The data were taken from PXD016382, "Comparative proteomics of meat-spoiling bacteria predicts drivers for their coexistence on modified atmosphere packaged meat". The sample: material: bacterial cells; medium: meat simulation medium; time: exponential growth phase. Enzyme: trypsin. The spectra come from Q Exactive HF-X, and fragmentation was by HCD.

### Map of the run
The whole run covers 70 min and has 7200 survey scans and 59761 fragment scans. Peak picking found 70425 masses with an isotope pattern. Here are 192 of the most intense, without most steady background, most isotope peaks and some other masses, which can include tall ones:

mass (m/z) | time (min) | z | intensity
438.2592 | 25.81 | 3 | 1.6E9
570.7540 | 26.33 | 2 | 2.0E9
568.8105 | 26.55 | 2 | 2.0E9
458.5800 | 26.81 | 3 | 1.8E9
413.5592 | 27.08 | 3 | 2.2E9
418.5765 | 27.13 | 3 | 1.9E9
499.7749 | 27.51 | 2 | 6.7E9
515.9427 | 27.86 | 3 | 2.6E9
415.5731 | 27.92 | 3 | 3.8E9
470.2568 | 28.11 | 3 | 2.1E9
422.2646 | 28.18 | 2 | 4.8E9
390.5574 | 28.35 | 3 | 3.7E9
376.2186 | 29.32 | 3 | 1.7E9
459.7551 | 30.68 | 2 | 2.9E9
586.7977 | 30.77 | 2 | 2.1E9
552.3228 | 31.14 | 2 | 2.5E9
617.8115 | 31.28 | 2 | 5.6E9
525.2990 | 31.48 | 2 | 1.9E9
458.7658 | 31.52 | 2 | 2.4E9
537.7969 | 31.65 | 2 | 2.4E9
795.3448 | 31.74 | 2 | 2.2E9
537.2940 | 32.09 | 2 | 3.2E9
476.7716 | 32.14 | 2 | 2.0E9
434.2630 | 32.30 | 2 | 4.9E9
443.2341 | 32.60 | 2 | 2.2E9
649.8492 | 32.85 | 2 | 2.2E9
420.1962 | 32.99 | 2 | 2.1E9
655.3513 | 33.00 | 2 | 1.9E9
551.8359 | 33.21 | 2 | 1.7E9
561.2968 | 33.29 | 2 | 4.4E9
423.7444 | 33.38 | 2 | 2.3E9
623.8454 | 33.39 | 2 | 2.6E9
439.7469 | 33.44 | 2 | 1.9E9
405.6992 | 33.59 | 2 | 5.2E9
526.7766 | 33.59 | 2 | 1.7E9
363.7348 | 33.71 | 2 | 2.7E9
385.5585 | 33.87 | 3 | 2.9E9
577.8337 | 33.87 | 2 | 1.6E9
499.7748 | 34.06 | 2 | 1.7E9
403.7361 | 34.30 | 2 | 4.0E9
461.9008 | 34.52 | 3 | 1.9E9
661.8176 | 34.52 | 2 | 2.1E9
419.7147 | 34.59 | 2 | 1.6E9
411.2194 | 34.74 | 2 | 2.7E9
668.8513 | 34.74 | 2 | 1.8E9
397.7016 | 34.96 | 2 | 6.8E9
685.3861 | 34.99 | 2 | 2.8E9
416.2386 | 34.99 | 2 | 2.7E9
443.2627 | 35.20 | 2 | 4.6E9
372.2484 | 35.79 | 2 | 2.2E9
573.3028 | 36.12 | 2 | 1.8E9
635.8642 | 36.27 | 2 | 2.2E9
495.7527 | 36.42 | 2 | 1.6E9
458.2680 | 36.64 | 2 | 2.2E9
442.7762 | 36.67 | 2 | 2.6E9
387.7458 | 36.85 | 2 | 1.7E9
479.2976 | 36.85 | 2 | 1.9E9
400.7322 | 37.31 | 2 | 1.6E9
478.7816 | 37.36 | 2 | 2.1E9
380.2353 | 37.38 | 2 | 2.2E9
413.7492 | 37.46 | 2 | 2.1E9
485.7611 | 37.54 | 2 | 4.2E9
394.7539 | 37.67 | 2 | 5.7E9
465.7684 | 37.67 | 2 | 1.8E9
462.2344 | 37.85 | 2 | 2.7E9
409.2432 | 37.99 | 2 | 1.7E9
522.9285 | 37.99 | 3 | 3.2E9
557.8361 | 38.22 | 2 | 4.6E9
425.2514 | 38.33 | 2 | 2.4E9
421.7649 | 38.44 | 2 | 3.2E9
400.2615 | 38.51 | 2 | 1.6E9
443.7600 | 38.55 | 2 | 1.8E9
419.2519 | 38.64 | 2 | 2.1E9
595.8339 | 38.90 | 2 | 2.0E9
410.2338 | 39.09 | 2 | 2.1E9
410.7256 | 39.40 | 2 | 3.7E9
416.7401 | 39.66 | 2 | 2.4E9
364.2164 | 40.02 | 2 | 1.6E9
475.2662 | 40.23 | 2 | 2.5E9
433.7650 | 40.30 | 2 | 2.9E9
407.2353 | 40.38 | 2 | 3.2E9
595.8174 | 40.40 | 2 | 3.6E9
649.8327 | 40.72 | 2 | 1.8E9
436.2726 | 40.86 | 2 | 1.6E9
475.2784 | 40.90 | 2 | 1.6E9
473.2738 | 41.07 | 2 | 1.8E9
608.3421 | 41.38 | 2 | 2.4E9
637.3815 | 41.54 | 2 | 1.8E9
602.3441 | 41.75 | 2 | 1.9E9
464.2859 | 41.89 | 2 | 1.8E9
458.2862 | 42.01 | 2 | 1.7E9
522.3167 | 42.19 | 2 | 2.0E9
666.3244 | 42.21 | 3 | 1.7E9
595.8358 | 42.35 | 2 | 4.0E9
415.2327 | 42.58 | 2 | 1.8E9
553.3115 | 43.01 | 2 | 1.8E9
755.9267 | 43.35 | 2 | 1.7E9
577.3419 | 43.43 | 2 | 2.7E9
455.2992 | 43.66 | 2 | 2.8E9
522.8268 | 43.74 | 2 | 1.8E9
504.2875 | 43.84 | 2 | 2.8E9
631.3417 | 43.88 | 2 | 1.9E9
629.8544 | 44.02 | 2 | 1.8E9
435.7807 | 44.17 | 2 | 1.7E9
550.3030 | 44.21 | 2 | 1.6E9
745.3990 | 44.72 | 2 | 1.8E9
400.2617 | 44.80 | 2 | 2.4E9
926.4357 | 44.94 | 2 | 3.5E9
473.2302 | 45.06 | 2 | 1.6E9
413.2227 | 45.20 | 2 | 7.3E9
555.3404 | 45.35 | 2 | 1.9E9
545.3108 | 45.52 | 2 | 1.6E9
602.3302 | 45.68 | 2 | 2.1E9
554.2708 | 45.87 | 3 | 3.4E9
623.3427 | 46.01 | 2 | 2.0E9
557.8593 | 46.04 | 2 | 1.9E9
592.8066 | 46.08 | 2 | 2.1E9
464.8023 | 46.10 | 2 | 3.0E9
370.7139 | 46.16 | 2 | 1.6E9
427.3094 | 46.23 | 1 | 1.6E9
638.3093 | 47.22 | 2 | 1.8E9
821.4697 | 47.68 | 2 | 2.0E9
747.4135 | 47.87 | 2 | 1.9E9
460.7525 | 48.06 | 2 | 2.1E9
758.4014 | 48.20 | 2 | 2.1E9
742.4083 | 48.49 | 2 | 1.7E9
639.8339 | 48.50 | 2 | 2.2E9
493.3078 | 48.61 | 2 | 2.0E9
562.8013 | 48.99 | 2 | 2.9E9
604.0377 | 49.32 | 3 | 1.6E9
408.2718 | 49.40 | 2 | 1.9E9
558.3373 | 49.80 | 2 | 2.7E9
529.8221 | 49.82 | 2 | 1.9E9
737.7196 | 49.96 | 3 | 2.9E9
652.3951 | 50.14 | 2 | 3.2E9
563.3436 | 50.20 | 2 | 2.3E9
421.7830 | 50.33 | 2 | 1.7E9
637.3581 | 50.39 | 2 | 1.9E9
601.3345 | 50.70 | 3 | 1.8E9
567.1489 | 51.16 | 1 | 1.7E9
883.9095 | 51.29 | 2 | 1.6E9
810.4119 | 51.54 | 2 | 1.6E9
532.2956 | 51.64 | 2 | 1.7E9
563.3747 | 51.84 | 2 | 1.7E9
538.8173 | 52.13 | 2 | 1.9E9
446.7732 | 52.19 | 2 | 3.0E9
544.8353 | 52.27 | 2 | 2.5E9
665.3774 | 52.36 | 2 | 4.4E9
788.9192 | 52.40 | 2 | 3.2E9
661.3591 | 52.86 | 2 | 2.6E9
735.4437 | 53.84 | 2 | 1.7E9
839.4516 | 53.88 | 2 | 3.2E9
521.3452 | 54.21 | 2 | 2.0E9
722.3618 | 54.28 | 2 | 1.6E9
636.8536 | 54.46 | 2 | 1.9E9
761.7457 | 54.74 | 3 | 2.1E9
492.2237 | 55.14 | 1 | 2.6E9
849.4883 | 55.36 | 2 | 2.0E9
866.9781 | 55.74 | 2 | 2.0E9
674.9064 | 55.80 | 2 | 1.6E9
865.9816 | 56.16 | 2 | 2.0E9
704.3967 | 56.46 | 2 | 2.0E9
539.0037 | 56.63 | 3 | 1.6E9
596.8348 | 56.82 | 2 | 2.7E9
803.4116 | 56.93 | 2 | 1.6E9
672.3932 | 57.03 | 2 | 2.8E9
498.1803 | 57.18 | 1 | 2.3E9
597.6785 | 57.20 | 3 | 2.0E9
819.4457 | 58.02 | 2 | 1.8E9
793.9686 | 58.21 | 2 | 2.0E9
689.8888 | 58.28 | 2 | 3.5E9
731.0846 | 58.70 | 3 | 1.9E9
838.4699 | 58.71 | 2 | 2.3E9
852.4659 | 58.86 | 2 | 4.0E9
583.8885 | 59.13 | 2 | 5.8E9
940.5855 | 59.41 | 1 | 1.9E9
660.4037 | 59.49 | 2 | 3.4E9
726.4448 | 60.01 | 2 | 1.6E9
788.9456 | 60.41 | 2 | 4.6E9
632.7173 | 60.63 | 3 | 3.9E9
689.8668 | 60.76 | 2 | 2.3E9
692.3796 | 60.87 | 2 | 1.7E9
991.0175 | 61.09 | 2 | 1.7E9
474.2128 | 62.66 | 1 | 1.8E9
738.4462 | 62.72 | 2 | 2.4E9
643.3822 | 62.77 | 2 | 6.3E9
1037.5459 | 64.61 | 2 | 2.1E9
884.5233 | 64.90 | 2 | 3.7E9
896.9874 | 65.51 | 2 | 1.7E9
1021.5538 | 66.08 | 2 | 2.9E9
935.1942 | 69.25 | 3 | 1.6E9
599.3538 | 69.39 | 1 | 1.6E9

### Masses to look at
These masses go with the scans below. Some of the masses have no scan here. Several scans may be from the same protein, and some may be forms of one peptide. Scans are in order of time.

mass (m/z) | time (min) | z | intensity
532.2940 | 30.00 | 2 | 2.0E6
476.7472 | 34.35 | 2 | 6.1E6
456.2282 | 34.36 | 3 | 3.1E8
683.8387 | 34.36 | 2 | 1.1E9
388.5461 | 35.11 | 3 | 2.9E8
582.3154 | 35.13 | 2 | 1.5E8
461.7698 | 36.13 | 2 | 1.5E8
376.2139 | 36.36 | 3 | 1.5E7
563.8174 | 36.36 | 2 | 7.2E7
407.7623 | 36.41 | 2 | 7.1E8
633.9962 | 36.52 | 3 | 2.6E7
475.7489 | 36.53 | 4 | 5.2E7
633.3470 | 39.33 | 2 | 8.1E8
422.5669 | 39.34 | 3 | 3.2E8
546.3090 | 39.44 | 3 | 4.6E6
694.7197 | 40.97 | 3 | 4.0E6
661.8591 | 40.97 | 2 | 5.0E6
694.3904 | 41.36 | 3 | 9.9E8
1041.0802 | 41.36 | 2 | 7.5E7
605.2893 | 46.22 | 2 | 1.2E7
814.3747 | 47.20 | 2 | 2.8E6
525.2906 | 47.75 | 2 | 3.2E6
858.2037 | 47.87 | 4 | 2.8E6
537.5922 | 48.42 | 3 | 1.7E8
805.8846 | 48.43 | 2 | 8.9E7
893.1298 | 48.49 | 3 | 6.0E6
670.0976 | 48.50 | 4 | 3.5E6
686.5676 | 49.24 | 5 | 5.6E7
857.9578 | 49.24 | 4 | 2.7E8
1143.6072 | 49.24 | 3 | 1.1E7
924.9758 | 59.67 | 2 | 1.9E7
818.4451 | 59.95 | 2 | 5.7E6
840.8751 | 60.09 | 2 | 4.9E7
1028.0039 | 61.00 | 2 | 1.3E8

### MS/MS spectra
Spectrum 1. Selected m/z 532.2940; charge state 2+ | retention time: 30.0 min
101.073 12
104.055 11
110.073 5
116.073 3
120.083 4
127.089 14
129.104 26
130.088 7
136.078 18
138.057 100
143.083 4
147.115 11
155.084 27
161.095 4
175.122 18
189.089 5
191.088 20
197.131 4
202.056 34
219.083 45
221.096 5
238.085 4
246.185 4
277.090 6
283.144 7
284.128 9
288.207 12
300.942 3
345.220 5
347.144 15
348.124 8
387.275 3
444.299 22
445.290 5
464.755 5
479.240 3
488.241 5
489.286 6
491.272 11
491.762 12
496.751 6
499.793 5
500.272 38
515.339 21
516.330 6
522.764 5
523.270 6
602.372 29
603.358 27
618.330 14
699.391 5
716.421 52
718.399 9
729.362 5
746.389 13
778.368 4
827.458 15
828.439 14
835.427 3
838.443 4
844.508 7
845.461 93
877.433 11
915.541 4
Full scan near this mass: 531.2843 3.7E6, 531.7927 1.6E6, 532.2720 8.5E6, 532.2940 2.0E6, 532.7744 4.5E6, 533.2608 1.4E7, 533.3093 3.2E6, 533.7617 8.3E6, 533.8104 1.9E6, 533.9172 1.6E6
Leading candidate: M(+15.99)AQISAAQVK with an M+1 precursor
Probability: 0.99
From: Elongation factor Ts (tsf, A0A1D2K631)
Matched peaks: 101.073 (imm. Q), 104.055 (imm. M), 129.104 (y1-H2O), 130.088 (y1-NH3), 147.115 (y1), 155.084 (b2-CH4SO), 191.088 (a2), 219.083 (b2), 246.185 (y2), 283.144 (b3-CH4SO), 347.144 (b3), 499.793 (precursor-CH4SO++), 603.358 (y6), 844.508 (y8), 915.541 (y9)

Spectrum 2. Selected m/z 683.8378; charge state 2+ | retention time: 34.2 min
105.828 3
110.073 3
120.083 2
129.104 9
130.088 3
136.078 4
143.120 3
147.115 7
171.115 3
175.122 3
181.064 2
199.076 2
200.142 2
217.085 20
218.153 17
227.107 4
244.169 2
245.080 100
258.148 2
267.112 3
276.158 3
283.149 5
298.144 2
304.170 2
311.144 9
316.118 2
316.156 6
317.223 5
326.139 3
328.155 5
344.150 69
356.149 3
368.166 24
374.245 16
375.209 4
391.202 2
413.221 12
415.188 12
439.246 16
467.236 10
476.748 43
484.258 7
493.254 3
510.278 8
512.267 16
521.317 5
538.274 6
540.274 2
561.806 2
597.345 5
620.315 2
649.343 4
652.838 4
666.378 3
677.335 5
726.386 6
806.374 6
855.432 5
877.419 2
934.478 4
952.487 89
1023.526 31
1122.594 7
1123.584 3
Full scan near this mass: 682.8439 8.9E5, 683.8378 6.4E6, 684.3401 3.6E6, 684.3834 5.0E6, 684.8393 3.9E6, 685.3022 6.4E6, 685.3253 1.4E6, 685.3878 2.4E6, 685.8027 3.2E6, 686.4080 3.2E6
Leading candidate: DEVAPEELAHEK
Probability: 0.99
From: Elongation factor Ts (tsf, A0A1D2K631)
Matched peaks: 110.073 (imm. H), 129.104 (y1-H2O), 130.088 (y1-NH3), 143.120 (internal VA-CO), 147.115 (y1), 171.115 (internal VA), 217.085 (a2), 227.107 (internal PE), 245.080 (b2), 258.148 (y2-H2O), 267.112 (internal HE), 276.158 (y2), 298.144 (internal APE), 316.156 (a3), 326.139 (b3-H2O), 344.150 (b3), 356.149 (internal PEE), 413.221 (y3), 415.188 (b4), 467.236 (y4-NH3), 476.748 (y8++), 484.258 (y4), 512.267 (y9++), 540.274 (internal PEELA), 561.806 (y10++), 597.345 (y5), 677.335 (internal PEELAH), 726.386 (y6), 855.432 (y7), 934.478 (y8-H2O), 952.487 (y8), 1023.526 (y9), 1122.594 (y10)

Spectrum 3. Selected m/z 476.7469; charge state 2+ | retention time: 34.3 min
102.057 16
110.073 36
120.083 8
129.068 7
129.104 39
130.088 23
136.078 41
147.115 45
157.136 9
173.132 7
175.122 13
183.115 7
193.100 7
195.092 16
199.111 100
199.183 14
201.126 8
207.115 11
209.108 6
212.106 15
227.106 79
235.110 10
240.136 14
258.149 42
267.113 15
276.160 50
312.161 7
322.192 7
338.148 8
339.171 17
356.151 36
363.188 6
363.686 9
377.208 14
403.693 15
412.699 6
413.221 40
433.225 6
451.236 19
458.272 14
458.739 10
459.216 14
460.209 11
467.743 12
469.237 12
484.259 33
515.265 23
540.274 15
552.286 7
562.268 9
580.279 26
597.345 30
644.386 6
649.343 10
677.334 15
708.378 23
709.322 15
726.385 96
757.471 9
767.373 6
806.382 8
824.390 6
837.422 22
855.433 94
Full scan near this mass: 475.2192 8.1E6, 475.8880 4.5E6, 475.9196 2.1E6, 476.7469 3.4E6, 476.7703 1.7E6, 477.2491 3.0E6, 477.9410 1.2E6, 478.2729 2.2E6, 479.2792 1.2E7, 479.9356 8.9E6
Compared with scan 2, the neutral mass is about 414.18 Da lighter. The two peak together, so the shorter may have broken off the longer in the ion source. The peaks in common include scan 2's y1, y2, y3, y4, y5, y6 and y7.
Leading candidate: PEELAHEK
Probability: 0.99
From: Elongation factor Ts (tsf, A0A1D2K631)
Matched peaks: 102.057 (imm. E), 110.073 (imm. H), 129.104 (y1-H2O), 130.088 (y1-NH3), 147.115 (y1), 199.111 (a2), 209.108 (internal AH), 227.106 (b2), 258.149 (y2-H2O), 267.113 (internal HE), 276.160 (y2), 322.192 (internal LAH), 338.148 (internal AHE), 339.171 (b6++), 356.151 (b3), 403.693 (b7++), 413.221 (y3), 451.236 (internal ELAH), 467.743 (precursor-H2O++), 469.237 (b4), 484.259 (y4), 540.274 (b5), 597.345 (y5), 649.343 (a6), 677.334 (b6), 708.378 (y6-H2O), 726.385 (y6), 806.382 (b7), 837.422 (y7-H2O), 855.433 (y7)

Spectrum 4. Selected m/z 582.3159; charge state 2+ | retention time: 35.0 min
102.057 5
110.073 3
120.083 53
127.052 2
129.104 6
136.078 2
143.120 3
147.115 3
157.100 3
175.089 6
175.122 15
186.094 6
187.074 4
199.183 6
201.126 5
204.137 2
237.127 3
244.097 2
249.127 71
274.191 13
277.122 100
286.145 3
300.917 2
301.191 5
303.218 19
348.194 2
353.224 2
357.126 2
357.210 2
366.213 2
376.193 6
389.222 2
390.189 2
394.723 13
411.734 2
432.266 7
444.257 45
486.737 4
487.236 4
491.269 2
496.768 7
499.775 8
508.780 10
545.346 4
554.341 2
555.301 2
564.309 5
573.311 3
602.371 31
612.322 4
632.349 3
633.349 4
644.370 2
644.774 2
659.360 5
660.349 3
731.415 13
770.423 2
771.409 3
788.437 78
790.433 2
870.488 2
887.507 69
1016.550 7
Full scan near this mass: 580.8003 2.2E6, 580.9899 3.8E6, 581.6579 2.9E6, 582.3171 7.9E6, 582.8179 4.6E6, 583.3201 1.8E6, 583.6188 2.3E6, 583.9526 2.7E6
Leading candidate: FEVGEGIEKR
Probability: 0.99
From: Elongation factor Ts (tsf, A0A1D2K631)
Matched peaks: 102.057 (imm. E), 120.083 (imm. F), 129.104 (internal VG-CO), 157.100 (internal VG), 175.122 (y1), 187.074 (internal GE), 244.097 (internal GEG), 249.127 (a2), 277.122 (b2), 286.145 (internal EVG), 303.218 (y2), 348.194 (a3), 366.213 (y6++), 376.193 (b3), 394.723 (y7++), 432.266 (y3), 444.257 (y8++), 499.775 (y9-H2O++), 508.780 (y9++), 545.346 (y4), 573.311 (precursor-H2O++), 602.371 (y5), 731.415 (y6), 770.423 (y7-H2O), 771.409 (y7-NH3), 788.437 (y7), 870.488 (y8-NH3), 887.507 (y8), 1016.550 (y9)

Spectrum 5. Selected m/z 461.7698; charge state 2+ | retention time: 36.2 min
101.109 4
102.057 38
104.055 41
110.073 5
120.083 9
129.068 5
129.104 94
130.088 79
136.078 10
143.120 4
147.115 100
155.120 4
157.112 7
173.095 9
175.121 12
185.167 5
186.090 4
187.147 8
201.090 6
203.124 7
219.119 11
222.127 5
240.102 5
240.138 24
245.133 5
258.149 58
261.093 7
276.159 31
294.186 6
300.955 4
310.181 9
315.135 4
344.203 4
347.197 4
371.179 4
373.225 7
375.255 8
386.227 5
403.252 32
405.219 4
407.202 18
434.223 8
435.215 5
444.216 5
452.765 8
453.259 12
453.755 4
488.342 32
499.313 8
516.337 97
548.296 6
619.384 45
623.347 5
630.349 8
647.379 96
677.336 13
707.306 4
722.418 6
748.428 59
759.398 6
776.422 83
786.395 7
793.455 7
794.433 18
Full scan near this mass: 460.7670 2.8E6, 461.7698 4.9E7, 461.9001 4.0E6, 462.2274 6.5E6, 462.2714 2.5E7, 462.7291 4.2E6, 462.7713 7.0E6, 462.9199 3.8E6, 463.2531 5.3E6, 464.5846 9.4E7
Leading candidate: RFVIMEK
Probability: 0.99
From: Elongation factor Ts (tsf, A0A1D2K631)
Matched peaks: 101.109 (imm. K), 102.057 (imm. E), 104.055 (imm. M), 120.083 (imm. F), 129.104 (y1-H2O), 130.088 (y1-NH3), 147.115 (y1), 245.133 (internal IM), 258.149 (y2-H2O), 261.093 (internal ME), 276.159 (y2), 310.181 (y5++), 344.203 (internal VIM), 375.255 (a3), 386.227 (b3-NH3), 403.252 (b3), 407.202 (y3), 452.765 (precursor-H2O++), 453.259 (precursor-NH3++), 488.342 (a4), 499.313 (b4-NH3), 516.337 (b4), 619.384 (a5), 630.349 (b5-NH3), 647.379 (b5), 748.428 (a6), 759.398 (b6-NH3), 776.422 (b6)

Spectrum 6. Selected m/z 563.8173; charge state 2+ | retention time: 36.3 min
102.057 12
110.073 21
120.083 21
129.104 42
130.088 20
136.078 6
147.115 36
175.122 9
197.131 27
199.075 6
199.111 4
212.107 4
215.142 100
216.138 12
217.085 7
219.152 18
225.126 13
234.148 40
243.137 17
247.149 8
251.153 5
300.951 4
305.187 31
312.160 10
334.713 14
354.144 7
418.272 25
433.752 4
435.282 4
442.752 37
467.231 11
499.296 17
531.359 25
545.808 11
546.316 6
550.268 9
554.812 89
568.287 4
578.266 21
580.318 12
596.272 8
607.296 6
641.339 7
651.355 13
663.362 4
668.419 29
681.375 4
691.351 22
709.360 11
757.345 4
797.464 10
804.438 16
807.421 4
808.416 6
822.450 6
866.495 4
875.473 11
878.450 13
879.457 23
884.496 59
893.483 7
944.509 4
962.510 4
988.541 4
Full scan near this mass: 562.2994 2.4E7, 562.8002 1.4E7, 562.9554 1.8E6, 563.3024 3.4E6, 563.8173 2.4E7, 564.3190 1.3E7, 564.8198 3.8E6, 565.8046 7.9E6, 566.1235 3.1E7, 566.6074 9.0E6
Leading candidate: ELSEHLLASK
Probability: 0.99
From: Elongation factor Ts (tsf, A0A1D2K631)
Matched peaks: 102.057 (a1), 110.073 (imm. H), 129.104 (y1-H2O), 130.088 (y1-NH3), 147.115 (y1), 199.075 (internal SE-H2O), 215.142 (a2), 216.138 (y2-H2O), 217.085 (internal SE), 225.126 (b2-H2O), 234.148 (y2), 243.137 (b2), 251.153 (internal HL), 305.187 (y3), 312.160 (b3-H2O), 334.713 (y6++), 354.144 (internal SEH), 418.272 (y4), 442.752 (y8++), 467.231 (internal LSEH), 499.296 (y9++), 531.359 (y5), 554.812 (precursor-H2O++), 578.266 (b5-H2O), 596.272 (b5), 668.419 (y6), 691.351 (b6-H2O), 709.360 (b6), 797.464 (y7), 804.438 (b7-H2O), 822.450 (b7), 875.473 (b8-H2O), 884.496 (y8), 893.483 (b8), 962.510 (b9-H2O)

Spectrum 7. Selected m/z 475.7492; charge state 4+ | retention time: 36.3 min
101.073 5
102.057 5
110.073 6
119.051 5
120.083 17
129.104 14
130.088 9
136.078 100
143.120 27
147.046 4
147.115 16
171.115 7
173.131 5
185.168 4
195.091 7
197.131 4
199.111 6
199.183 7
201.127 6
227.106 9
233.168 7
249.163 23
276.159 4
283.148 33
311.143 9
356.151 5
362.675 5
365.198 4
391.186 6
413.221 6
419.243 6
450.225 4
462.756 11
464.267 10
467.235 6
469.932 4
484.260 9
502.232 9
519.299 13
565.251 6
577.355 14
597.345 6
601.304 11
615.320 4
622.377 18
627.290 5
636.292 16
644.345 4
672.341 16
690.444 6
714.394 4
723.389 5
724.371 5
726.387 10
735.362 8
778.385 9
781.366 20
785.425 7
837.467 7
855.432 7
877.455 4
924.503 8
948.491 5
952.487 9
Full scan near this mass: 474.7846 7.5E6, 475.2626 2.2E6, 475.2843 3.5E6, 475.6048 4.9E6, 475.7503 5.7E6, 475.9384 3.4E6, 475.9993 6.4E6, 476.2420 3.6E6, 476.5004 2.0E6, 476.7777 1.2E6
Relative to scan 2, this peptide measures about 533.31 Da heavier. Shared peaks include scan 2's y1, y2, y3, y4, y5, y6, y7 and y8. Moved by the same mass: scan 2's b2 to 778.385 (b6 here), b3 to 877.455 (b7 here), b4 to 948.491 (b8 here).
Leading candidate: YITRDEVAPEELAHEK
Probability: 0.99
From: Elongation factor Ts (tsf, A0A1D2K631)
Matched peaks: 102.057 (imm. E), 110.073 (imm. H), 129.104 (y1-H2O), 130.088 (y1-NH3), 136.078 (imm. Y), 147.115 (y1), 249.163 (a2), 276.159 (y2), 356.151 (internal PEE), 413.221 (y3), 467.235 (y4-NH3), 484.260 (y4), 502.232 (internal TRDE), 597.345 (y5), 726.387 (y6), 778.385 (b6), 855.432 (y7), 877.455 (b7), 948.491 (b8), 952.487 (y8)

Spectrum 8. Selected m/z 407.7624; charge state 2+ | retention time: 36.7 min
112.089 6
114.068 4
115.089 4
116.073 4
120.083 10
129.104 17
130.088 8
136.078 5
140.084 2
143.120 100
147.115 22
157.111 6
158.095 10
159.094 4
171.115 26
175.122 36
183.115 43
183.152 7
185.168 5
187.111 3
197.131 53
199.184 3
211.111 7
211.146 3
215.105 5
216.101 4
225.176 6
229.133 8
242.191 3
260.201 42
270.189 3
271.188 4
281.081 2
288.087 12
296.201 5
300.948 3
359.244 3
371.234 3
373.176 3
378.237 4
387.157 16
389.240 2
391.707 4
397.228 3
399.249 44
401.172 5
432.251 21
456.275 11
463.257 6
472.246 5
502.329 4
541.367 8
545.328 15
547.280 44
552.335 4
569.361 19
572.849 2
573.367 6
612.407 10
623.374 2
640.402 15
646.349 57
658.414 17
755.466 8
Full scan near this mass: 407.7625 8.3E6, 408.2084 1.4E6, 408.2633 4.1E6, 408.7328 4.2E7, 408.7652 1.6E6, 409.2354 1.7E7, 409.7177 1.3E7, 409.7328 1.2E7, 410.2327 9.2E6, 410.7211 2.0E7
Leading candidate: KRNGIAR
Probability: 0.50
From: Holin (C122C_0827, A0ABM9V362, Leuconostoc gasicomitatum), if the peptide is right
Matched peaks: 112.089 (imm. R-NH3), 157.111 (y1-H2O), 158.095 (y1-NH3), 175.122 (y1), 229.133 (y2-NH3), 359.244 (y3), 399.249 (b3), 456.275 (b4), 541.367 (a5), 552.335 (b5-NH3), 569.361 (b5), 612.407 (a6), 623.374 (b6-NH3), 640.402 (b6)

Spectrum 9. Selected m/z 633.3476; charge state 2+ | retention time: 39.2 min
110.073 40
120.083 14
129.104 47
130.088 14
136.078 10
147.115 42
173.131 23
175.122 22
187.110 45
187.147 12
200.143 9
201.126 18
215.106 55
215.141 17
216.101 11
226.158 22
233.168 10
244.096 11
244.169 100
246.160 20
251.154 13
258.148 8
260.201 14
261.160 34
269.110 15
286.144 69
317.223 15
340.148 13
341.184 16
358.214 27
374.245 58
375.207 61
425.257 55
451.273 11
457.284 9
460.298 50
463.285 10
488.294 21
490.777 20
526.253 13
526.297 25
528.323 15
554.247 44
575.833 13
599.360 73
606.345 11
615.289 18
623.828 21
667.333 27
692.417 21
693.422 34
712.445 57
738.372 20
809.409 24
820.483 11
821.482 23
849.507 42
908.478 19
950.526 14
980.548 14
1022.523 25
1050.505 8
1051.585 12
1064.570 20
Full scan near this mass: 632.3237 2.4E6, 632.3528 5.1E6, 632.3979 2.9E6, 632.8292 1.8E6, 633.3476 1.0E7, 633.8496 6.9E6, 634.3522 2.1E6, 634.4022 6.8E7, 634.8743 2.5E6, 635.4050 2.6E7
Leading candidate: DVAMHIAAVNPK
Probability: 0.99
From: Elongation factor Ts (tsf, A0A1D2K631)
Matched peaks: 110.073 (imm. H), 129.104 (y1-H2O), 130.088 (y1-NH3), 147.115 (y1), 187.110 (a2), 215.106 (b2), 226.158 (y2-H2O), 244.169 (y2), 251.154 (internal HI), 258.148 (a3), 269.110 (internal MH), 286.144 (b3), 340.148 (internal AMH), 341.184 (y3-NH3), 358.214 (y3), 425.257 (y8++), 457.284 (y4), 490.777 (y9++), 526.253 (a5), 526.297 (y10++), 528.323 (y5), 554.247 (b5), 575.833 (y11++), 599.360 (y6), 667.333 (b6), 712.445 (y7), 738.372 (b7), 809.409 (b8), 849.507 (y8), 908.478 (b9), 980.548 (y9), 1022.523 (b10), 1051.585 (y10)

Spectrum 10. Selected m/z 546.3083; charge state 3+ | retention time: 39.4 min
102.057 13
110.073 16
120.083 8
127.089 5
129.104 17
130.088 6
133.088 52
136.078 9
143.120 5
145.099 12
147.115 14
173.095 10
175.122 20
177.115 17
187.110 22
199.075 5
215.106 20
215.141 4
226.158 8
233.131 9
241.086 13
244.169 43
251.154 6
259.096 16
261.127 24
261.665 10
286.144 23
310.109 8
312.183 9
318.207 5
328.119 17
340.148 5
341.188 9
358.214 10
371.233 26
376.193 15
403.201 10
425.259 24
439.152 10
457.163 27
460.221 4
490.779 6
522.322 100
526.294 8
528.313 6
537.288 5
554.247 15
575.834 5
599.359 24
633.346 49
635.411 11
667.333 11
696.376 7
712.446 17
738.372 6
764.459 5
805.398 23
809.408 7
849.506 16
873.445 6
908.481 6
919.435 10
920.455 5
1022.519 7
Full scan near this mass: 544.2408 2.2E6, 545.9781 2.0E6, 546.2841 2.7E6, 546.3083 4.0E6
Against scan 9, the neutral mass is about 371.22 Da heavier. Shared peaks include scan 9's y3, y6, y7, y8, y8++, y9++, y10++ and y11++.
Leading candidate: ATAKDVAMHIAAVNPK
Probability: 0.99
From: Elongation factor Ts (tsf, A0A1D2K631)
Matched peaks: 110.073 (imm. H), 129.104 (y1-H2O), 130.088 (y1-NH3), 145.099 (a2), 147.115 (y1), 173.095 (b2), 226.158 (y2-H2O), 244.169 (y2), 286.144 (internal DVA), 340.148 (internal AMH), 341.188 (y3-NH3), 358.214 (y3), 425.259 (y8++), 490.779 (y9++), 526.294 (y10++), 575.834 (y11++), 599.359 (y6), 633.346 (y12++), 712.446 (y7), 849.506 (y8)

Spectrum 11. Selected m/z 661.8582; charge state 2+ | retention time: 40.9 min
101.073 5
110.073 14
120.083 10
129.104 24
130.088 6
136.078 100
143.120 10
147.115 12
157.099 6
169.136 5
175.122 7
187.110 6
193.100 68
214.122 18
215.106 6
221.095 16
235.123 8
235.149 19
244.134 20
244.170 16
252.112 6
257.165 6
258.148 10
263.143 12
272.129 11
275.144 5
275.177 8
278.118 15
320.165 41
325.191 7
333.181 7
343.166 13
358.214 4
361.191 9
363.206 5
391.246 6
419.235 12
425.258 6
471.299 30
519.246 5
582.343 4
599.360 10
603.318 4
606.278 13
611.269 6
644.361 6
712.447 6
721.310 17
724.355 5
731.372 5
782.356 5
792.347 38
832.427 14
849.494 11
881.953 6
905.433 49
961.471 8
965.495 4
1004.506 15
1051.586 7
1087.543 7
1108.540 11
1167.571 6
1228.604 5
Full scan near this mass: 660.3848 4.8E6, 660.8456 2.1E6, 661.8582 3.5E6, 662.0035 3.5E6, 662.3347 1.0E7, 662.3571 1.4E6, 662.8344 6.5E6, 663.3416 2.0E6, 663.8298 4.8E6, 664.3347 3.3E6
Relative to scan 9, this peptide measures about 57.02 Da heavier. Shared peaks include scan 9's y1, y2, y3, y6, y7, y8++ and y10. Moved by the same mass: scan 9's b2 to 272.129, b3 to 343.166, b5 to 611.269, b6 to 724.355, b9 to 965.495.
Leading candidate: (+57.02)-DVAMHIAAVNPK
Probability: 0.55
Other candidates: D(+57.02)VAMHIAAVNPK 0.10
The fragments leave the site open.
From: Elongation factor Ts (tsf, A0A1D2K631), if the peptide is right
Matched peaks, assuming the first: 110.073 (imm. H), 129.104 (y1-H2O), 130.088 (y1-NH3), 147.115 (y1), 244.134 (a2), 244.170 (y2), 272.129 (b2), 343.166 (b3), 358.214 (y3), 425.258 (y8++), 599.360 (y6), 611.269 (b5), 712.447 (y7), 724.355 (b6), 965.495 (b9), 1051.586 (y10)

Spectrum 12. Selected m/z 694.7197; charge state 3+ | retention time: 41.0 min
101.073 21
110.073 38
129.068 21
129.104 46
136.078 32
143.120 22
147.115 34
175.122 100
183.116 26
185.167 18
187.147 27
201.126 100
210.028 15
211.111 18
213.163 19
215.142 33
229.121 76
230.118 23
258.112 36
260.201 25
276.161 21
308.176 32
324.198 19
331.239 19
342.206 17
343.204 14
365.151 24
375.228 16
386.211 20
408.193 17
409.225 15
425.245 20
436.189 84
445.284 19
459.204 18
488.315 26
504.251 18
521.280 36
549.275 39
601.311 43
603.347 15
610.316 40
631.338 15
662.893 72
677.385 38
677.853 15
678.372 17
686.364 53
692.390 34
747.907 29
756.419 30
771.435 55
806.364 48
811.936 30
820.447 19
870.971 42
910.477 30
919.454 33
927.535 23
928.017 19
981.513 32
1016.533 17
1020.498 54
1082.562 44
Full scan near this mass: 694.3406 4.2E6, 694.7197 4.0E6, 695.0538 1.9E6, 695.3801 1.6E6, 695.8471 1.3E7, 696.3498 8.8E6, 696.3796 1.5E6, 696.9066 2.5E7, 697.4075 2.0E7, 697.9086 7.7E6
Leading candidate: EVLTQQALNEGKPAN(+0.98)IVEK
Probability: 0.98
From: Elongation factor Ts (tsf, A0A1D2K631)
Matched peaks: 101.073 (imm. Q), 129.104 (y1-H2O), 147.115 (y1), 201.126 (a2), 211.111 (b2-H2O), 229.121 (b2), 276.161 (y2), 324.198 (b3-H2O), 342.206 (b3), 343.204 (internal LTQ), 375.228 (y3), 425.245 (b4-H2O), 488.315 (y4), 603.347 (y5), 692.390 (y13++), 747.907 (y14-NH3++), 756.419 (y14++), 771.435 (y7), 811.936 (y15-NH3++), 820.447 (y15++), 870.971 (y16++)

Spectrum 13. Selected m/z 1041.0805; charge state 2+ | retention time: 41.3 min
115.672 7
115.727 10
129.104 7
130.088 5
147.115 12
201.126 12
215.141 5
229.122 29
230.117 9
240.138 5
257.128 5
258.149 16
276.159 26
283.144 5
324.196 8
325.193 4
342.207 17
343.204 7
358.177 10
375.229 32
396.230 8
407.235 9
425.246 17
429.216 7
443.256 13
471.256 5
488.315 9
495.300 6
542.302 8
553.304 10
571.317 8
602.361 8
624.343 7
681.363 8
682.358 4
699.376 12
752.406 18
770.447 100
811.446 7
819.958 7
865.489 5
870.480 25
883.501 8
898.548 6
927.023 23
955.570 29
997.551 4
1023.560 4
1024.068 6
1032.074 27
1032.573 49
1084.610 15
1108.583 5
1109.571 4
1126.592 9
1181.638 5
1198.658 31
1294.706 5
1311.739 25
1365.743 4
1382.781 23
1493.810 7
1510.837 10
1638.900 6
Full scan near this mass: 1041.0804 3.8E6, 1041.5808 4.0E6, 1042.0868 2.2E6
Relative to scan 12, this peptide measures about 0.99 Da lighter. Recurring here: scan 12's b2, b3, y1, y2, y3 and y4. Shifted by that mass, divided by the ion's charge: that scan's y5 to 602.361, y7 to 770.447, y15++ to 819.958, y16++ to 870.480.
Leading candidate: EVLTQQALNEGKPANIVEK
Probability: 0.99
From: Elongation factor Ts (tsf, A0A1D2K631)
Matched peaks: 129.104 (y1-H2O), 130.088 (y1-NH3), 147.115 (y1), 201.126 (a2), 215.141 (internal LT), 229.122 (b2), 230.117 (internal TQ), 257.128 (internal QQ), 258.149 (y2-H2O), 276.159 (y2), 283.144 (internal PAN), 324.196 (b3-H2O), 325.193 (internal LTQ-H2O), 342.207 (b3), 343.204 (internal LTQ), 358.177 (internal TQQ), 375.229 (y3), 396.230 (internal PANI), 425.246 (b4-H2O), 429.216 (internal TQQA), 443.256 (b4), 488.315 (y4), 495.300 (internal PANIV), 553.304 (b5-H2O), 571.317 (b5), 602.361 (y5), 624.343 (internal PANIVE), 681.363 (b6-H2O), 699.376 (b6), 752.406 (b7-H2O), 770.447 (y7), 811.446 (y15-NH3++), 819.958 (y15++), 865.489 (b8-H2O), 870.480 (y16++), 883.501 (b8), 898.548 (y8), 927.023 (y17++), 955.570 (y9), 997.551 (b9), 1032.074 (precursor-H2O++), 1032.573 (precursor-NH3++), 1084.610 (y10), 1108.583 (b10-H2O), 1109.571 (b10-NH3), 1126.592 (b10), 1181.638 (y11-NH3), 1198.658 (y11), 1311.739 (y12), 1382.781 (y13), 1493.810 (y14-NH3), 1510.837 (y14), 1638.900 (y15)

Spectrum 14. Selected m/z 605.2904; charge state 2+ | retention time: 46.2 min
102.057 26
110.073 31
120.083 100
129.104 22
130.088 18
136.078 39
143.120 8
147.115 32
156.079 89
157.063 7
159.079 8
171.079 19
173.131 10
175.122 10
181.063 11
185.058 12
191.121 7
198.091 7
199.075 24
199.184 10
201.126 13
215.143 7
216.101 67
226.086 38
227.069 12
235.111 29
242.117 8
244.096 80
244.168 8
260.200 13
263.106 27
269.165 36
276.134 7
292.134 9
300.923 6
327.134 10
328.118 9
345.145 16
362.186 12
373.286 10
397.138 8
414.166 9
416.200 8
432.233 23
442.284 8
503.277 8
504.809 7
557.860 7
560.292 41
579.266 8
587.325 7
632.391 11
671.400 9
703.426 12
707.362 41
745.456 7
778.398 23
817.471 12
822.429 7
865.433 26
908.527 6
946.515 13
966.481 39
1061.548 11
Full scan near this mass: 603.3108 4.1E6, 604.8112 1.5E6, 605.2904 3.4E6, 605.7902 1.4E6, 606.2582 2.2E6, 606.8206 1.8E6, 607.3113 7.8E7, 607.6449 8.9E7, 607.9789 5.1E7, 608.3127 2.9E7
Leading candidate: NETSAFGAYLH
Probability: 0.99
From: Elongation factor Ts (tsf, A0A1D2K631)
Matched peaks: 102.057 (imm. E), 110.073 (imm. H), 120.083 (imm. F), 136.078 (imm. Y), 156.079 (y1), 159.079 (internal SA), 216.101 (a2), 226.086 (b2-H2O), 227.069 (b2-NH3), 235.111 (internal AY), 244.096 (b2), 269.165 (y2), 292.134 (internal GAY), 327.134 (b3-H2O), 328.118 (b3-NH3), 345.145 (b3), 414.166 (b4-H2O), 432.233 (y3), 560.292 (y5), 707.362 (y6), 778.398 (y7), 865.433 (y8), 966.481 (y9)

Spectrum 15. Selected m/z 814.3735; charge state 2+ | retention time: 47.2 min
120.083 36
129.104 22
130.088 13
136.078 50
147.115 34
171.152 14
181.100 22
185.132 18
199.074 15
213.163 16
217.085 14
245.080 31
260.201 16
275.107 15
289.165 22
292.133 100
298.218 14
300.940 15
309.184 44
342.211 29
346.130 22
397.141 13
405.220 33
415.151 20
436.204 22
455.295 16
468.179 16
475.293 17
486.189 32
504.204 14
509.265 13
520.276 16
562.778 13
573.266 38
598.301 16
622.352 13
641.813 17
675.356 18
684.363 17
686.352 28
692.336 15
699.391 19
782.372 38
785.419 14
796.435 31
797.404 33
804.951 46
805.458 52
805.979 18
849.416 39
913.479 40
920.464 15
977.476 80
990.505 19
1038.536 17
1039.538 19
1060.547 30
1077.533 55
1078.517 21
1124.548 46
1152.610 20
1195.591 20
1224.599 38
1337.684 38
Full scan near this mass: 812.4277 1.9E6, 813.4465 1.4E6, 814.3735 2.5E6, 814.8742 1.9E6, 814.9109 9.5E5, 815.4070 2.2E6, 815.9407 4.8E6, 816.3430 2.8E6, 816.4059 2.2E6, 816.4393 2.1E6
Leading candidate: N(+0.98)ETSAFGAYLHM(+15.99)GGR
Probability: 0.98
From: Elongation factor Ts (tsf, A0A1D2K631)
Matched peaks: 120.083 (imm. F), 136.078 (imm. Y), 217.085 (a2), 245.080 (b2), 289.165 (y3), 292.133 (internal GAY), 346.130 (b3), 405.220 (internal GAYL), 415.151 (b4-H2O), 436.204 (y4), 486.189 (b5-H2O), 504.204 (b5), 509.265 (y5-CH4SO), 562.778 (y10++), 573.266 (y5), 598.301 (y11++), 622.352 (y6-CH4SO), 641.813 (y12++), 686.352 (y6), 692.336 (y13++), 782.372 (precursor-CH4SO++), 785.419 (y7-CH4SO), 849.416 (y7), 913.479 (y9-CH4SO), 920.464 (y8), 977.476 (y9), 1060.547 (y10-CH4SO), 1124.548 (y10), 1195.591 (y11)

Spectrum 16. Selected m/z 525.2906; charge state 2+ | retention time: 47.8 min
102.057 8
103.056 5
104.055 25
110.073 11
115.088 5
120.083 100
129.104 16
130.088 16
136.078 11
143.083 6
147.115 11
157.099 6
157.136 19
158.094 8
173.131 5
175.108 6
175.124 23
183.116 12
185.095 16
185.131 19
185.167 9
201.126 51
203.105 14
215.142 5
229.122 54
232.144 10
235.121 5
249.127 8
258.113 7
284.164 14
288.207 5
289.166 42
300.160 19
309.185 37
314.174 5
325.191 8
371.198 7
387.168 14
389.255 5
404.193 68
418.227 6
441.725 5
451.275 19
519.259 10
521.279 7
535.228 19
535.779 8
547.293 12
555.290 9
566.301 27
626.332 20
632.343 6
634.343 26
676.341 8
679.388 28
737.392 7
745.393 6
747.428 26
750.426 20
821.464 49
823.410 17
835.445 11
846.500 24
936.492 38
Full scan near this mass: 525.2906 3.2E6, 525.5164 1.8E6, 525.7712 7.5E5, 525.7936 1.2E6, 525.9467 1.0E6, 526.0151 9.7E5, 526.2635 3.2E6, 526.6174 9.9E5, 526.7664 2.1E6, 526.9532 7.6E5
Leading candidate: IDAAIDYLR
Probability: 0.99
From: Elongation factor Ts (tsf, A0A1D2K631)
Matched peaks: 136.078 (imm. Y), 158.094 (y1-NH3), 175.124 (y1), 201.126 (a2), 229.122 (b2), 258.113 (internal DAA), 288.207 (y2), 300.160 (b3), 371.198 (b4), 451.275 (y3), 566.301 (y4), 679.388 (y5), 750.426 (y6), 821.464 (y7), 936.492 (y8)

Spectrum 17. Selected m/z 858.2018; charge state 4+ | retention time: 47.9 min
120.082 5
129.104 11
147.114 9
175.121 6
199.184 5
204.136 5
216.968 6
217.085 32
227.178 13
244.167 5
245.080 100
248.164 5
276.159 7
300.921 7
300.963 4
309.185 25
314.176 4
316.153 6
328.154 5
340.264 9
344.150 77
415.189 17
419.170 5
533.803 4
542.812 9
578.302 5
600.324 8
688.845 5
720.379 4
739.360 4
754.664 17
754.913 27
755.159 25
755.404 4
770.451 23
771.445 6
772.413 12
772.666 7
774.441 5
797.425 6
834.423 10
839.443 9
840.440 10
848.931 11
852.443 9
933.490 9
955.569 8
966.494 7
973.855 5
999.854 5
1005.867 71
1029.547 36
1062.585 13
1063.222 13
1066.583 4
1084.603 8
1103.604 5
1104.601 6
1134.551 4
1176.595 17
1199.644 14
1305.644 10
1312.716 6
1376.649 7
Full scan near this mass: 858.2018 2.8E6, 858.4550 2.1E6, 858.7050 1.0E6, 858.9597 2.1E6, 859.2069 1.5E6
Relative to scan 13, the neutral mass is about 1348.63 Da heavier. Recurring here: scan 13's y1, y2, y7, y9 and y10.
Leading candidate: DEVAPEELAHEKEVLTQQALN(+0.98)EGKPANIVEK
Probability: 0.90
From: Elongation factor Ts (tsf, A0A1D2K631)
Matched peaks: 129.104 (y1-H2O), 147.114 (y1), 217.085 (a2), 245.080 (b2), 276.159 (y2), 314.176 (internal ELA), 316.153 (a3), 344.150 (b3), 415.189 (b4), 533.803 (y10-H2O++), 542.812 (y10++), 600.324 (y11++), 739.360 (b13++), 770.451 (y7), 772.413 (y28++++), 772.666 (y28++++ M+1), 955.569 (y9), 1005.867 (y27+++), 1029.547 (y28+++), 1062.585 (y29+++), 1084.603 (y10), 1199.644 (y11), 1312.716 (y12)

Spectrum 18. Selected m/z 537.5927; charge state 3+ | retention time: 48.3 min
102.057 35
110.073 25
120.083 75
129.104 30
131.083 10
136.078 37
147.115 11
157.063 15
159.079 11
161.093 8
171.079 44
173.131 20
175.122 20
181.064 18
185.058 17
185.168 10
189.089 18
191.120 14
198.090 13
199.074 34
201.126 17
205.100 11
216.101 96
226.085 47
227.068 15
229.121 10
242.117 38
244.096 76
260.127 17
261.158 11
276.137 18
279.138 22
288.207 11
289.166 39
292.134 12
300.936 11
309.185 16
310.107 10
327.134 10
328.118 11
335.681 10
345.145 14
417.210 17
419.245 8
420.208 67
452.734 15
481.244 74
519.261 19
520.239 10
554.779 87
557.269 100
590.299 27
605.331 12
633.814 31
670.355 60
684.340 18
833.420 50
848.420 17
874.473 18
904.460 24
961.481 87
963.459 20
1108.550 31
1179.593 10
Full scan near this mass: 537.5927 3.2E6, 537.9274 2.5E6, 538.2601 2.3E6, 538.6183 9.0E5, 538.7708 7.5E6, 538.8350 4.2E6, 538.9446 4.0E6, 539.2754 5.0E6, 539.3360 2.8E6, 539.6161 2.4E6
Compared with scan 14, the neutral mass is about 401.19 Da heavier. Shared peaks include that scan's b2 and b3. Shifted by that mass: scan 14's y1 to 557.269 (y5 here), y2 to 670.355 (y6 here), y3 to 833.420 (y7 here), y5 to 961.481 (y9 here), y6 to 1108.550 (y10 here).
Leading candidate: NETSAFGAYLHMGGR
Probability: 0.99
From: Elongation factor Ts (tsf, A0A1D2K631)
Matched peaks: 102.057 (imm. E), 110.073 (imm. H), 120.083 (imm. F), 131.083 (internal SA-CO), 136.078 (imm. Y), 159.079 (internal SA), 161.093 (internal TS-CO), 171.079 (internal TS-H2O), 175.122 (y1), 189.089 (internal TS), 205.100 (internal FG), 216.101 (a2), 226.085 (b2-H2O), 227.068 (b2-NH3), 242.117 (internal TSA-H2O), 244.096 (b2), 260.127 (internal TSA), 276.137 (internal AFG), 279.138 (y5++), 289.166 (y3), 292.134 (internal GAY), 327.134 (b3-H2O), 328.118 (b3-NH3), 335.681 (y6++), 345.145 (b3), 417.210 (y7++), 420.208 (y4), 452.734 (y8++), 481.244 (y9++), 554.779 (y10++), 557.269 (y5), 590.299 (y11++), 633.814 (y12++), 670.355 (y6), 684.340 (y13++), 833.420 (y7), 904.460 (y8), 961.481 (y9), 1108.550 (y10), 1179.593 (y11)

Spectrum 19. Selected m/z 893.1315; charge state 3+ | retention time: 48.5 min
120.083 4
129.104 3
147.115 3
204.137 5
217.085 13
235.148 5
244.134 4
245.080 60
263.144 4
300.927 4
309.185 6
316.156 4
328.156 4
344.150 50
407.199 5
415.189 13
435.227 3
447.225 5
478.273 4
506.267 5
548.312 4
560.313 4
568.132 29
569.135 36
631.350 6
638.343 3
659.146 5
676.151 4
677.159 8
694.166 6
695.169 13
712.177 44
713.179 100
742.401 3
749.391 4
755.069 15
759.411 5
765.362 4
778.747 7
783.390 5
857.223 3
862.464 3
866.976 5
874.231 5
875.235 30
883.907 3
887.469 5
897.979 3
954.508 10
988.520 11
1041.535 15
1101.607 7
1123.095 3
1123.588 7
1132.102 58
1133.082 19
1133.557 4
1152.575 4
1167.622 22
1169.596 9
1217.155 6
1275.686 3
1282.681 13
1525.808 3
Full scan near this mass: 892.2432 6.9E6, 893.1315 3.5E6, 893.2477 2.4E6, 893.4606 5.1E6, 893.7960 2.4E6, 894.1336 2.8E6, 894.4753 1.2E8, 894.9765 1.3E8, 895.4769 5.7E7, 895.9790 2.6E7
Compared with scan 2, the neutral mass is about 1310.71 Da heavier. Recurring here: that scan's b2, b3, b4 and y1. Shifted by that mass, divided by the ion's charge: that scan's y8++ to 1132.102 (y20++ here), y9++ to 1167.622 (y21++ here), y10++ to 1217.155 (y22++ here).
Leading candidate: DEVAPEELAHEKEVLTQQALNEGK
Probability: 0.99
From: Elongation factor Ts (tsf, A0A1D2K631)
Matched peaks: 129.104 (y1-H2O), 147.115 (y1), 204.137 (y2), 217.085 (a2), 245.080 (b2), 316.156 (a3), 344.150 (b3), 415.189 (b4), 447.225 (y4), 560.313 (y5), 631.350 (y6), 759.411 (y7), 778.747 (y21+++), 862.464 (y15++), 887.469 (y8), 897.979 (y16++), 988.520 (y9), 1101.607 (y10), 1123.095 (y20-H2O++), 1123.588 (y20-NH3++), 1132.102 (y20++), 1167.622 (y21++), 1217.155 (y22++)

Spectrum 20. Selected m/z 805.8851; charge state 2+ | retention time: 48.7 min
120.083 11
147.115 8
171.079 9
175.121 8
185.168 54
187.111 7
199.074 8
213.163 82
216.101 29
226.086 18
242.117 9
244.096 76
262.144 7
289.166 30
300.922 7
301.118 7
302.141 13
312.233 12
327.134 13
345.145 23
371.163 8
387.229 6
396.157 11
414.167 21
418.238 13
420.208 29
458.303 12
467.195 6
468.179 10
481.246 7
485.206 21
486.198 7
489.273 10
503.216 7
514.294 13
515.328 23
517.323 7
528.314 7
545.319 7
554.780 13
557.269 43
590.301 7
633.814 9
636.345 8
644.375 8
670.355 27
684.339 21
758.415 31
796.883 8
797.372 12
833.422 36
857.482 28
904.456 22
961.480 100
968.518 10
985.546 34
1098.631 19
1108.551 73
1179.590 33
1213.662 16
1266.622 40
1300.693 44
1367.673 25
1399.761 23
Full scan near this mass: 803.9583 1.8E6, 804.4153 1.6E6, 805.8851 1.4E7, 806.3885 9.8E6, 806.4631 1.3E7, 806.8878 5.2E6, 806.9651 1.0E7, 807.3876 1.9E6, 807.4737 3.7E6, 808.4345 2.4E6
The same neutral mass as scan 18, at another charge and at about the same time. Recurring here: scan 18's y9, y9++, y10, y10++, y11, y11++, y12++ and y13++.
Leading candidate: NETSAFGAYLHMGGR
Probability: 0.99
From: Elongation factor Ts (tsf, A0A1D2K631)
Matched peaks: 120.083 (imm. F), 175.121 (y1), 216.101 (a2), 226.086 (b2-H2O), 244.096 (b2), 289.166 (y3), 327.134 (b3-H2O), 345.145 (b3), 414.167 (b4-H2O), 420.208 (y4), 481.246 (y9++), 485.206 (b5-H2O), 503.216 (b5), 554.780 (y10++), 557.269 (y5), 590.301 (y11++), 633.814 (y12++), 670.355 (y6), 684.339 (y13++), 796.883 (precursor-H2O++), 797.372 (precursor-NH3++), 833.422 (y7), 904.456 (y8), 961.480 (y9), 1108.551 (y10), 1179.590 (y11), 1266.622 (y12), 1367.673 (y13)
Looks chimeric with: LVVSDIQVNEGPTLK (2+, m/z 806.46): 147.115 (y1), 213.163 (b2), 312.233 (b3), 458.303 (y4), 514.294 (b5), 515.328 (y5), 644.375 (y6), 758.415 (y7), 857.482 (y8), 985.546 (y9), 1098.631 (y10), 1213.662 (y11), 1300.693 (y12), 1399.761 (y13)

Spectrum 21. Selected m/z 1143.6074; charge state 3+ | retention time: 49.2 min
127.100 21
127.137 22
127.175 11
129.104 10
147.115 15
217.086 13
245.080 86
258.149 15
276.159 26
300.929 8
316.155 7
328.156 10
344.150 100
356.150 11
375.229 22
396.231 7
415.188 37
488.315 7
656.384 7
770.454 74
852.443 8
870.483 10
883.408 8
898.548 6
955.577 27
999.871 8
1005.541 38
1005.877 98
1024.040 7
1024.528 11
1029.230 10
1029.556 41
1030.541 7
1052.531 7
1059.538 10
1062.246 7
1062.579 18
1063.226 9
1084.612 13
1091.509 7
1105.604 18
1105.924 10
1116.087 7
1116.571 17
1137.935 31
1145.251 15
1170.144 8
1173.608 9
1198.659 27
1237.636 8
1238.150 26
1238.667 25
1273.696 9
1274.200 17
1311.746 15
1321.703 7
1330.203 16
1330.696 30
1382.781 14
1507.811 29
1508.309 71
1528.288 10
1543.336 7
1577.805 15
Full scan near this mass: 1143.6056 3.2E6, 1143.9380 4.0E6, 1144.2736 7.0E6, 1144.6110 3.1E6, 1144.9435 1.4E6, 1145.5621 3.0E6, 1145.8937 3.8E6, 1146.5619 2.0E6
Relative to scan 17, this peptide measures about 0.98 Da lighter. Shared peaks include that scan's b2, b3, b4, y1, y2, y7, y9 and y10. Moved by the same mass, divided by the ion's charge: scan 17's y11 to 1198.659, y12 to 1311.746, y28+++ to 1029.230, y29+++ to 1062.246.
Leading candidate: DEVAPEELAHEKEVLTQQALNEGKPANIVEK
Probability: 0.99
From: Elongation factor Ts (tsf, A0A1D2K631)
Matched peaks: 129.104 (y1-H2O), 147.115 (y1), 217.086 (a2), 245.080 (b2), 258.149 (y2-H2O), 276.159 (y2), 316.155 (a3), 344.150 (b3), 356.150 (internal PEE), 375.229 (y3), 396.231 (internal PANI), 415.188 (b4), 488.315 (y4), 770.454 (y7), 870.483 (y16++), 883.408 (b8), 898.548 (y8), 955.577 (y9), 1029.230 (y28+++), 1059.538 (b19++), 1062.246 (y29+++), 1062.579 (y29+++ M+1), 1084.612 (y10), 1091.509 (b10), 1116.087 (b20++), 1137.935 (precursor-NH3+++), 1198.659 (y11), 1237.636 (b22++), 1273.696 (y23++), 1274.200 (y23++ M+1), 1311.746 (y12), 1382.781 (y13), 1507.811 (y27++), 1508.309 (y27++ M+1), 1543.336 (y28++)

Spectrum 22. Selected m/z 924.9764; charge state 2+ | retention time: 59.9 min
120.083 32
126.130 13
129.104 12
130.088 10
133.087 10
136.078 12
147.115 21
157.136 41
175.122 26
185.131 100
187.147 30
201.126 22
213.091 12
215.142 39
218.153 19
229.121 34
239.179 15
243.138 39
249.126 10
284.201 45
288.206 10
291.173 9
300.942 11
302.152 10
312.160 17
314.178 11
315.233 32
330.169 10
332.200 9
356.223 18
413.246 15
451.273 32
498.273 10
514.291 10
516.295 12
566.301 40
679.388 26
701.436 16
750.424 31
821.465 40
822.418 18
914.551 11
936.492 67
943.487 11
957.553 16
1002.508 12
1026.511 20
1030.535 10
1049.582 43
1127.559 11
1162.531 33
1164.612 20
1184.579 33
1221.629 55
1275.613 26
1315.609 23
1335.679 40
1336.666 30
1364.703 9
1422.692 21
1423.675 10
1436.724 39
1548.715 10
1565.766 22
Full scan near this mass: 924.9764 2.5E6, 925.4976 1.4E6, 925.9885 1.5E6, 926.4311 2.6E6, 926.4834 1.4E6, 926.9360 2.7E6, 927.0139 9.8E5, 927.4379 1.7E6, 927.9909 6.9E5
Against scan 16, the neutral mass is about 799.37 Da heavier. Recurring here: that scan's y1, y2, y3, y4, y5, y6, y7 and y8.
Leading candidate: ALVETNGDIDAAIDYLR
Probability: 0.90
From: Elongation factor Ts (tsf, A0A1D2K631)
Matched peaks: 136.078 (imm. Y), 157.136 (a2), 175.122 (y1), 185.131 (b2), 201.126 (internal VE-CO), 229.121 (internal VE), 284.201 (b3), 288.206 (y2), 312.160 (internal VET-H2O), 330.169 (internal VET), 413.246 (b4), 451.273 (y3), 514.291 (b5), 566.301 (y4), 679.388 (y5), 750.424 (y6), 821.465 (y7), 936.492 (y8), 1049.582 (y9), 1164.612 (y10), 1221.629 (y11), 1335.679 (y12), 1436.724 (y13), 1565.766 (y14)
Looks chimeric with: IELAFLC(+57.02)ENVQELDR (2+, m/z 924.98): 243.138 (b2), 356.223 (b3), 1162.531 (y9), 1275.613 (y10), 1422.692 (y11)

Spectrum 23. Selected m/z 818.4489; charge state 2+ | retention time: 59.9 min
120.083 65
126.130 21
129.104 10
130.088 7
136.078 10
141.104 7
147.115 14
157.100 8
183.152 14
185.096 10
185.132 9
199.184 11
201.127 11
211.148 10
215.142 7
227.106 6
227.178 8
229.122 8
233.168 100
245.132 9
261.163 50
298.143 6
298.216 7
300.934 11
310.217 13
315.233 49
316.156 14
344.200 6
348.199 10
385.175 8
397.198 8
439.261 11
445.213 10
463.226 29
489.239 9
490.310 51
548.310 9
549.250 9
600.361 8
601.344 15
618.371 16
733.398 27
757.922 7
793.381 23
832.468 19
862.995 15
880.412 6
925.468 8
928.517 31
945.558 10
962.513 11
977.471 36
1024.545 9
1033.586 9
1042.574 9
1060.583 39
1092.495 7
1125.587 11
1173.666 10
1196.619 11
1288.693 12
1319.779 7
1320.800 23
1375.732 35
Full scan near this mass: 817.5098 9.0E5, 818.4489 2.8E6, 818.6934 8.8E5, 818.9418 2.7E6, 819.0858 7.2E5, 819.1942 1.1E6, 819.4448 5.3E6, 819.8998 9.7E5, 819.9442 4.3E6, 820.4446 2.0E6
Leading candidate: FLSDIS(+27.99)LVDQPFVK
Probability: 0.90
From: Elongation factor Ts (tsf, A0A1D2K631)
Matched peaks: 120.083 (imm. F), 129.104 (y1-H2O), 130.088 (y1-NH3), 147.115 (y1), 201.127 (internal LS), 229.122 (internal DI), 233.168 (a2), 245.132 (internal PF), 261.163 (b2), 298.143 (internal LSD-H2O), 316.156 (internal LSD), 344.200 (internal PFV), 348.199 (b3), 445.213 (b4-H2O), 463.226 (b4), 490.310 (y4), 601.344 (y5-NH3), 618.371 (y5), 733.398 (y6), 832.468 (y7), 945.558 (y8), 1042.574 (y9-H2O), 1060.583 (y9), 1173.666 (y10), 1288.693 (y11), 1375.732 (y12)

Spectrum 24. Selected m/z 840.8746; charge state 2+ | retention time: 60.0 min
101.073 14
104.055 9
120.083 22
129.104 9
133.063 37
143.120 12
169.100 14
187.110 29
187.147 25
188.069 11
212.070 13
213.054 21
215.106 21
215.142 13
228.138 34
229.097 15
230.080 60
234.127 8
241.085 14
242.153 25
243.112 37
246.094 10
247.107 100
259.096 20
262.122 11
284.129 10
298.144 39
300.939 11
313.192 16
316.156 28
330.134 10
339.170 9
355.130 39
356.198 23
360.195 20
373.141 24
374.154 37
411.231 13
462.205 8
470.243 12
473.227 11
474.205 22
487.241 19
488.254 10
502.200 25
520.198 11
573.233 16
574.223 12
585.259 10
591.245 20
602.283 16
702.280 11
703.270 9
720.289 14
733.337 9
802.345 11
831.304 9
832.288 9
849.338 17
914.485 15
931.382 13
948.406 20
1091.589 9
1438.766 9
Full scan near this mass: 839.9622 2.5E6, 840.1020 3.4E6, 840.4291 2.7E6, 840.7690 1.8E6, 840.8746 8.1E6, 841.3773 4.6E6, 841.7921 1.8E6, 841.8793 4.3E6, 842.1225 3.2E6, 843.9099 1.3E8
Leading candidate: EENFAEEVMNQINN
Probability: 0.99
From: Elongation factor Ts (tsf, A0A1D2K631)
Matched peaks: 101.073 (imm. Q), 104.055 (imm. M), 120.083 (imm. F), 133.063 (y1), 228.138 (internal IN), 229.097 (y2-H2O), 230.080 (y2-NH3), 234.127 (internal NF-CO), 241.085 (b2-H2O), 242.153 (internal QI), 243.112 (internal NQ), 246.094 (internal MN), 247.107 (y2), 259.096 (b2), 262.122 (internal NF), 330.134 (internal AEE), 355.130 (b3-H2O), 356.198 (internal NQI), 360.195 (y3), 373.141 (b3), 374.154 (internal MNQ), 462.205 (internal ENFA), 470.243 (y4-H2O), 474.205 (internal EVMN), 487.241 (internal MNQI), 488.254 (y4), 502.200 (b4-H2O), 573.233 (b5-H2O), 574.223 (b5-NH3), 585.259 (y5-NH3), 591.245 (b5), 702.280 (b6-H2O), 703.270 (b6-NH3), 720.289 (b6), 733.337 (y6), 849.338 (b7), 931.382 (b8-NH3), 948.406 (b8)

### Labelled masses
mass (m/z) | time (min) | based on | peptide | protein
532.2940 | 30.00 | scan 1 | M(+15.99)AQISAAQVK with an M+1 precursor | tsf
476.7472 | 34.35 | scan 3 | PEELAHEK | tsf
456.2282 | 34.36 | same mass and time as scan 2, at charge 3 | DEVAPEELAHEK | tsf
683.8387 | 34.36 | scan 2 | DEVAPEELAHEK | tsf
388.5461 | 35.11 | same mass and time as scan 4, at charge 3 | FEVGEGIEKR | tsf
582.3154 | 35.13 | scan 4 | FEVGEGIEKR | tsf
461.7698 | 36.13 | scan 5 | RFVIMEK | tsf
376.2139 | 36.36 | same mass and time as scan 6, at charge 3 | ELSEHLLASK | tsf
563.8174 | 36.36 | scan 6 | ELSEHLLASK | tsf
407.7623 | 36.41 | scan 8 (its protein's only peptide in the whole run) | KRNGIAR (only a guess) | Holin (A0ABM9V362), if the peptide is right (rests on one peptide)
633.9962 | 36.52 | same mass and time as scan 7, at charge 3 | YITRDEVAPEELAHEK | tsf
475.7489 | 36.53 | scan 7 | YITRDEVAPEELAHEK | tsf
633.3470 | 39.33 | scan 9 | DVAMHIAAVNPK | tsf
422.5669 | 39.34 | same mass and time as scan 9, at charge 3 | DVAMHIAAVNPK | tsf
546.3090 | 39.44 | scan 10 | ATAKDVAMHIAAVNPK | tsf
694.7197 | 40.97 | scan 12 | EVLTQQALNEGKPAN(+0.98)IVEK | tsf
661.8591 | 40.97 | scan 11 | (+57.02)-DVAMHIAAVNPK (uncertain) | tsf, if the peptide is right
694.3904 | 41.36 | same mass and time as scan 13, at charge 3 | EVLTQQALNEGKPANIVEK | tsf
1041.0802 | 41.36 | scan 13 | EVLTQQALNEGKPANIVEK | tsf
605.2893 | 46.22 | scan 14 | NETSAFGAYLH | tsf
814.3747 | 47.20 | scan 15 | N(+0.98)ETSAFGAYLHM(+15.99)GGR | tsf
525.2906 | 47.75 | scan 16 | IDAAIDYLR | tsf
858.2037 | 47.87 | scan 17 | DEVAPEELAHEKEVLTQQALN(+0.98)EGKPANIVEK | tsf
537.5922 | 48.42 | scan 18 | NETSAFGAYLHMGGR | tsf
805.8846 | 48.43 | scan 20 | NETSAFGAYLHMGGR | tsf
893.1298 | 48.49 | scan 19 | DEVAPEELAHEKEVLTQQALNEGK | tsf
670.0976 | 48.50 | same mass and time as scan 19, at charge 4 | DEVAPEELAHEKEVLTQQALNEGK | tsf
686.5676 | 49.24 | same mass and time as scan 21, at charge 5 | DEVAPEELAHEKEVLTQQALNEGKPANIVEK | tsf
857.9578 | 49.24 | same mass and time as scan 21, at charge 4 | DEVAPEELAHEKEVLTQQALNEGKPANIVEK | tsf
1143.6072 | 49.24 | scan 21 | DEVAPEELAHEKEVLTQQALNEGKPANIVEK | tsf
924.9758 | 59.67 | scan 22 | ALVETNGDIDAAIDYLR | tsf
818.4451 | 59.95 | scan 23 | FLSDIS(+27.99)LVDQPFVK | tsf
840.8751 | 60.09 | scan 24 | EENFAEEVMNQINN | tsf
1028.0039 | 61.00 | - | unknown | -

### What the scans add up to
- Scans 1, 2, 3, 4, 5, 6, 7, 9, 10, 12, 13, 14, 15, 16, 17, 18, 19, 20, 21, 22, 23 and 24: 18 peptides of Elongation factor Ts (tsf, A0A1D2K631). These scans cover residues 1-10, 26-42, 95-104, 141-162, 176-226, 235-248 and 271-294 of its 294 residues. Scan 11 may belong here too.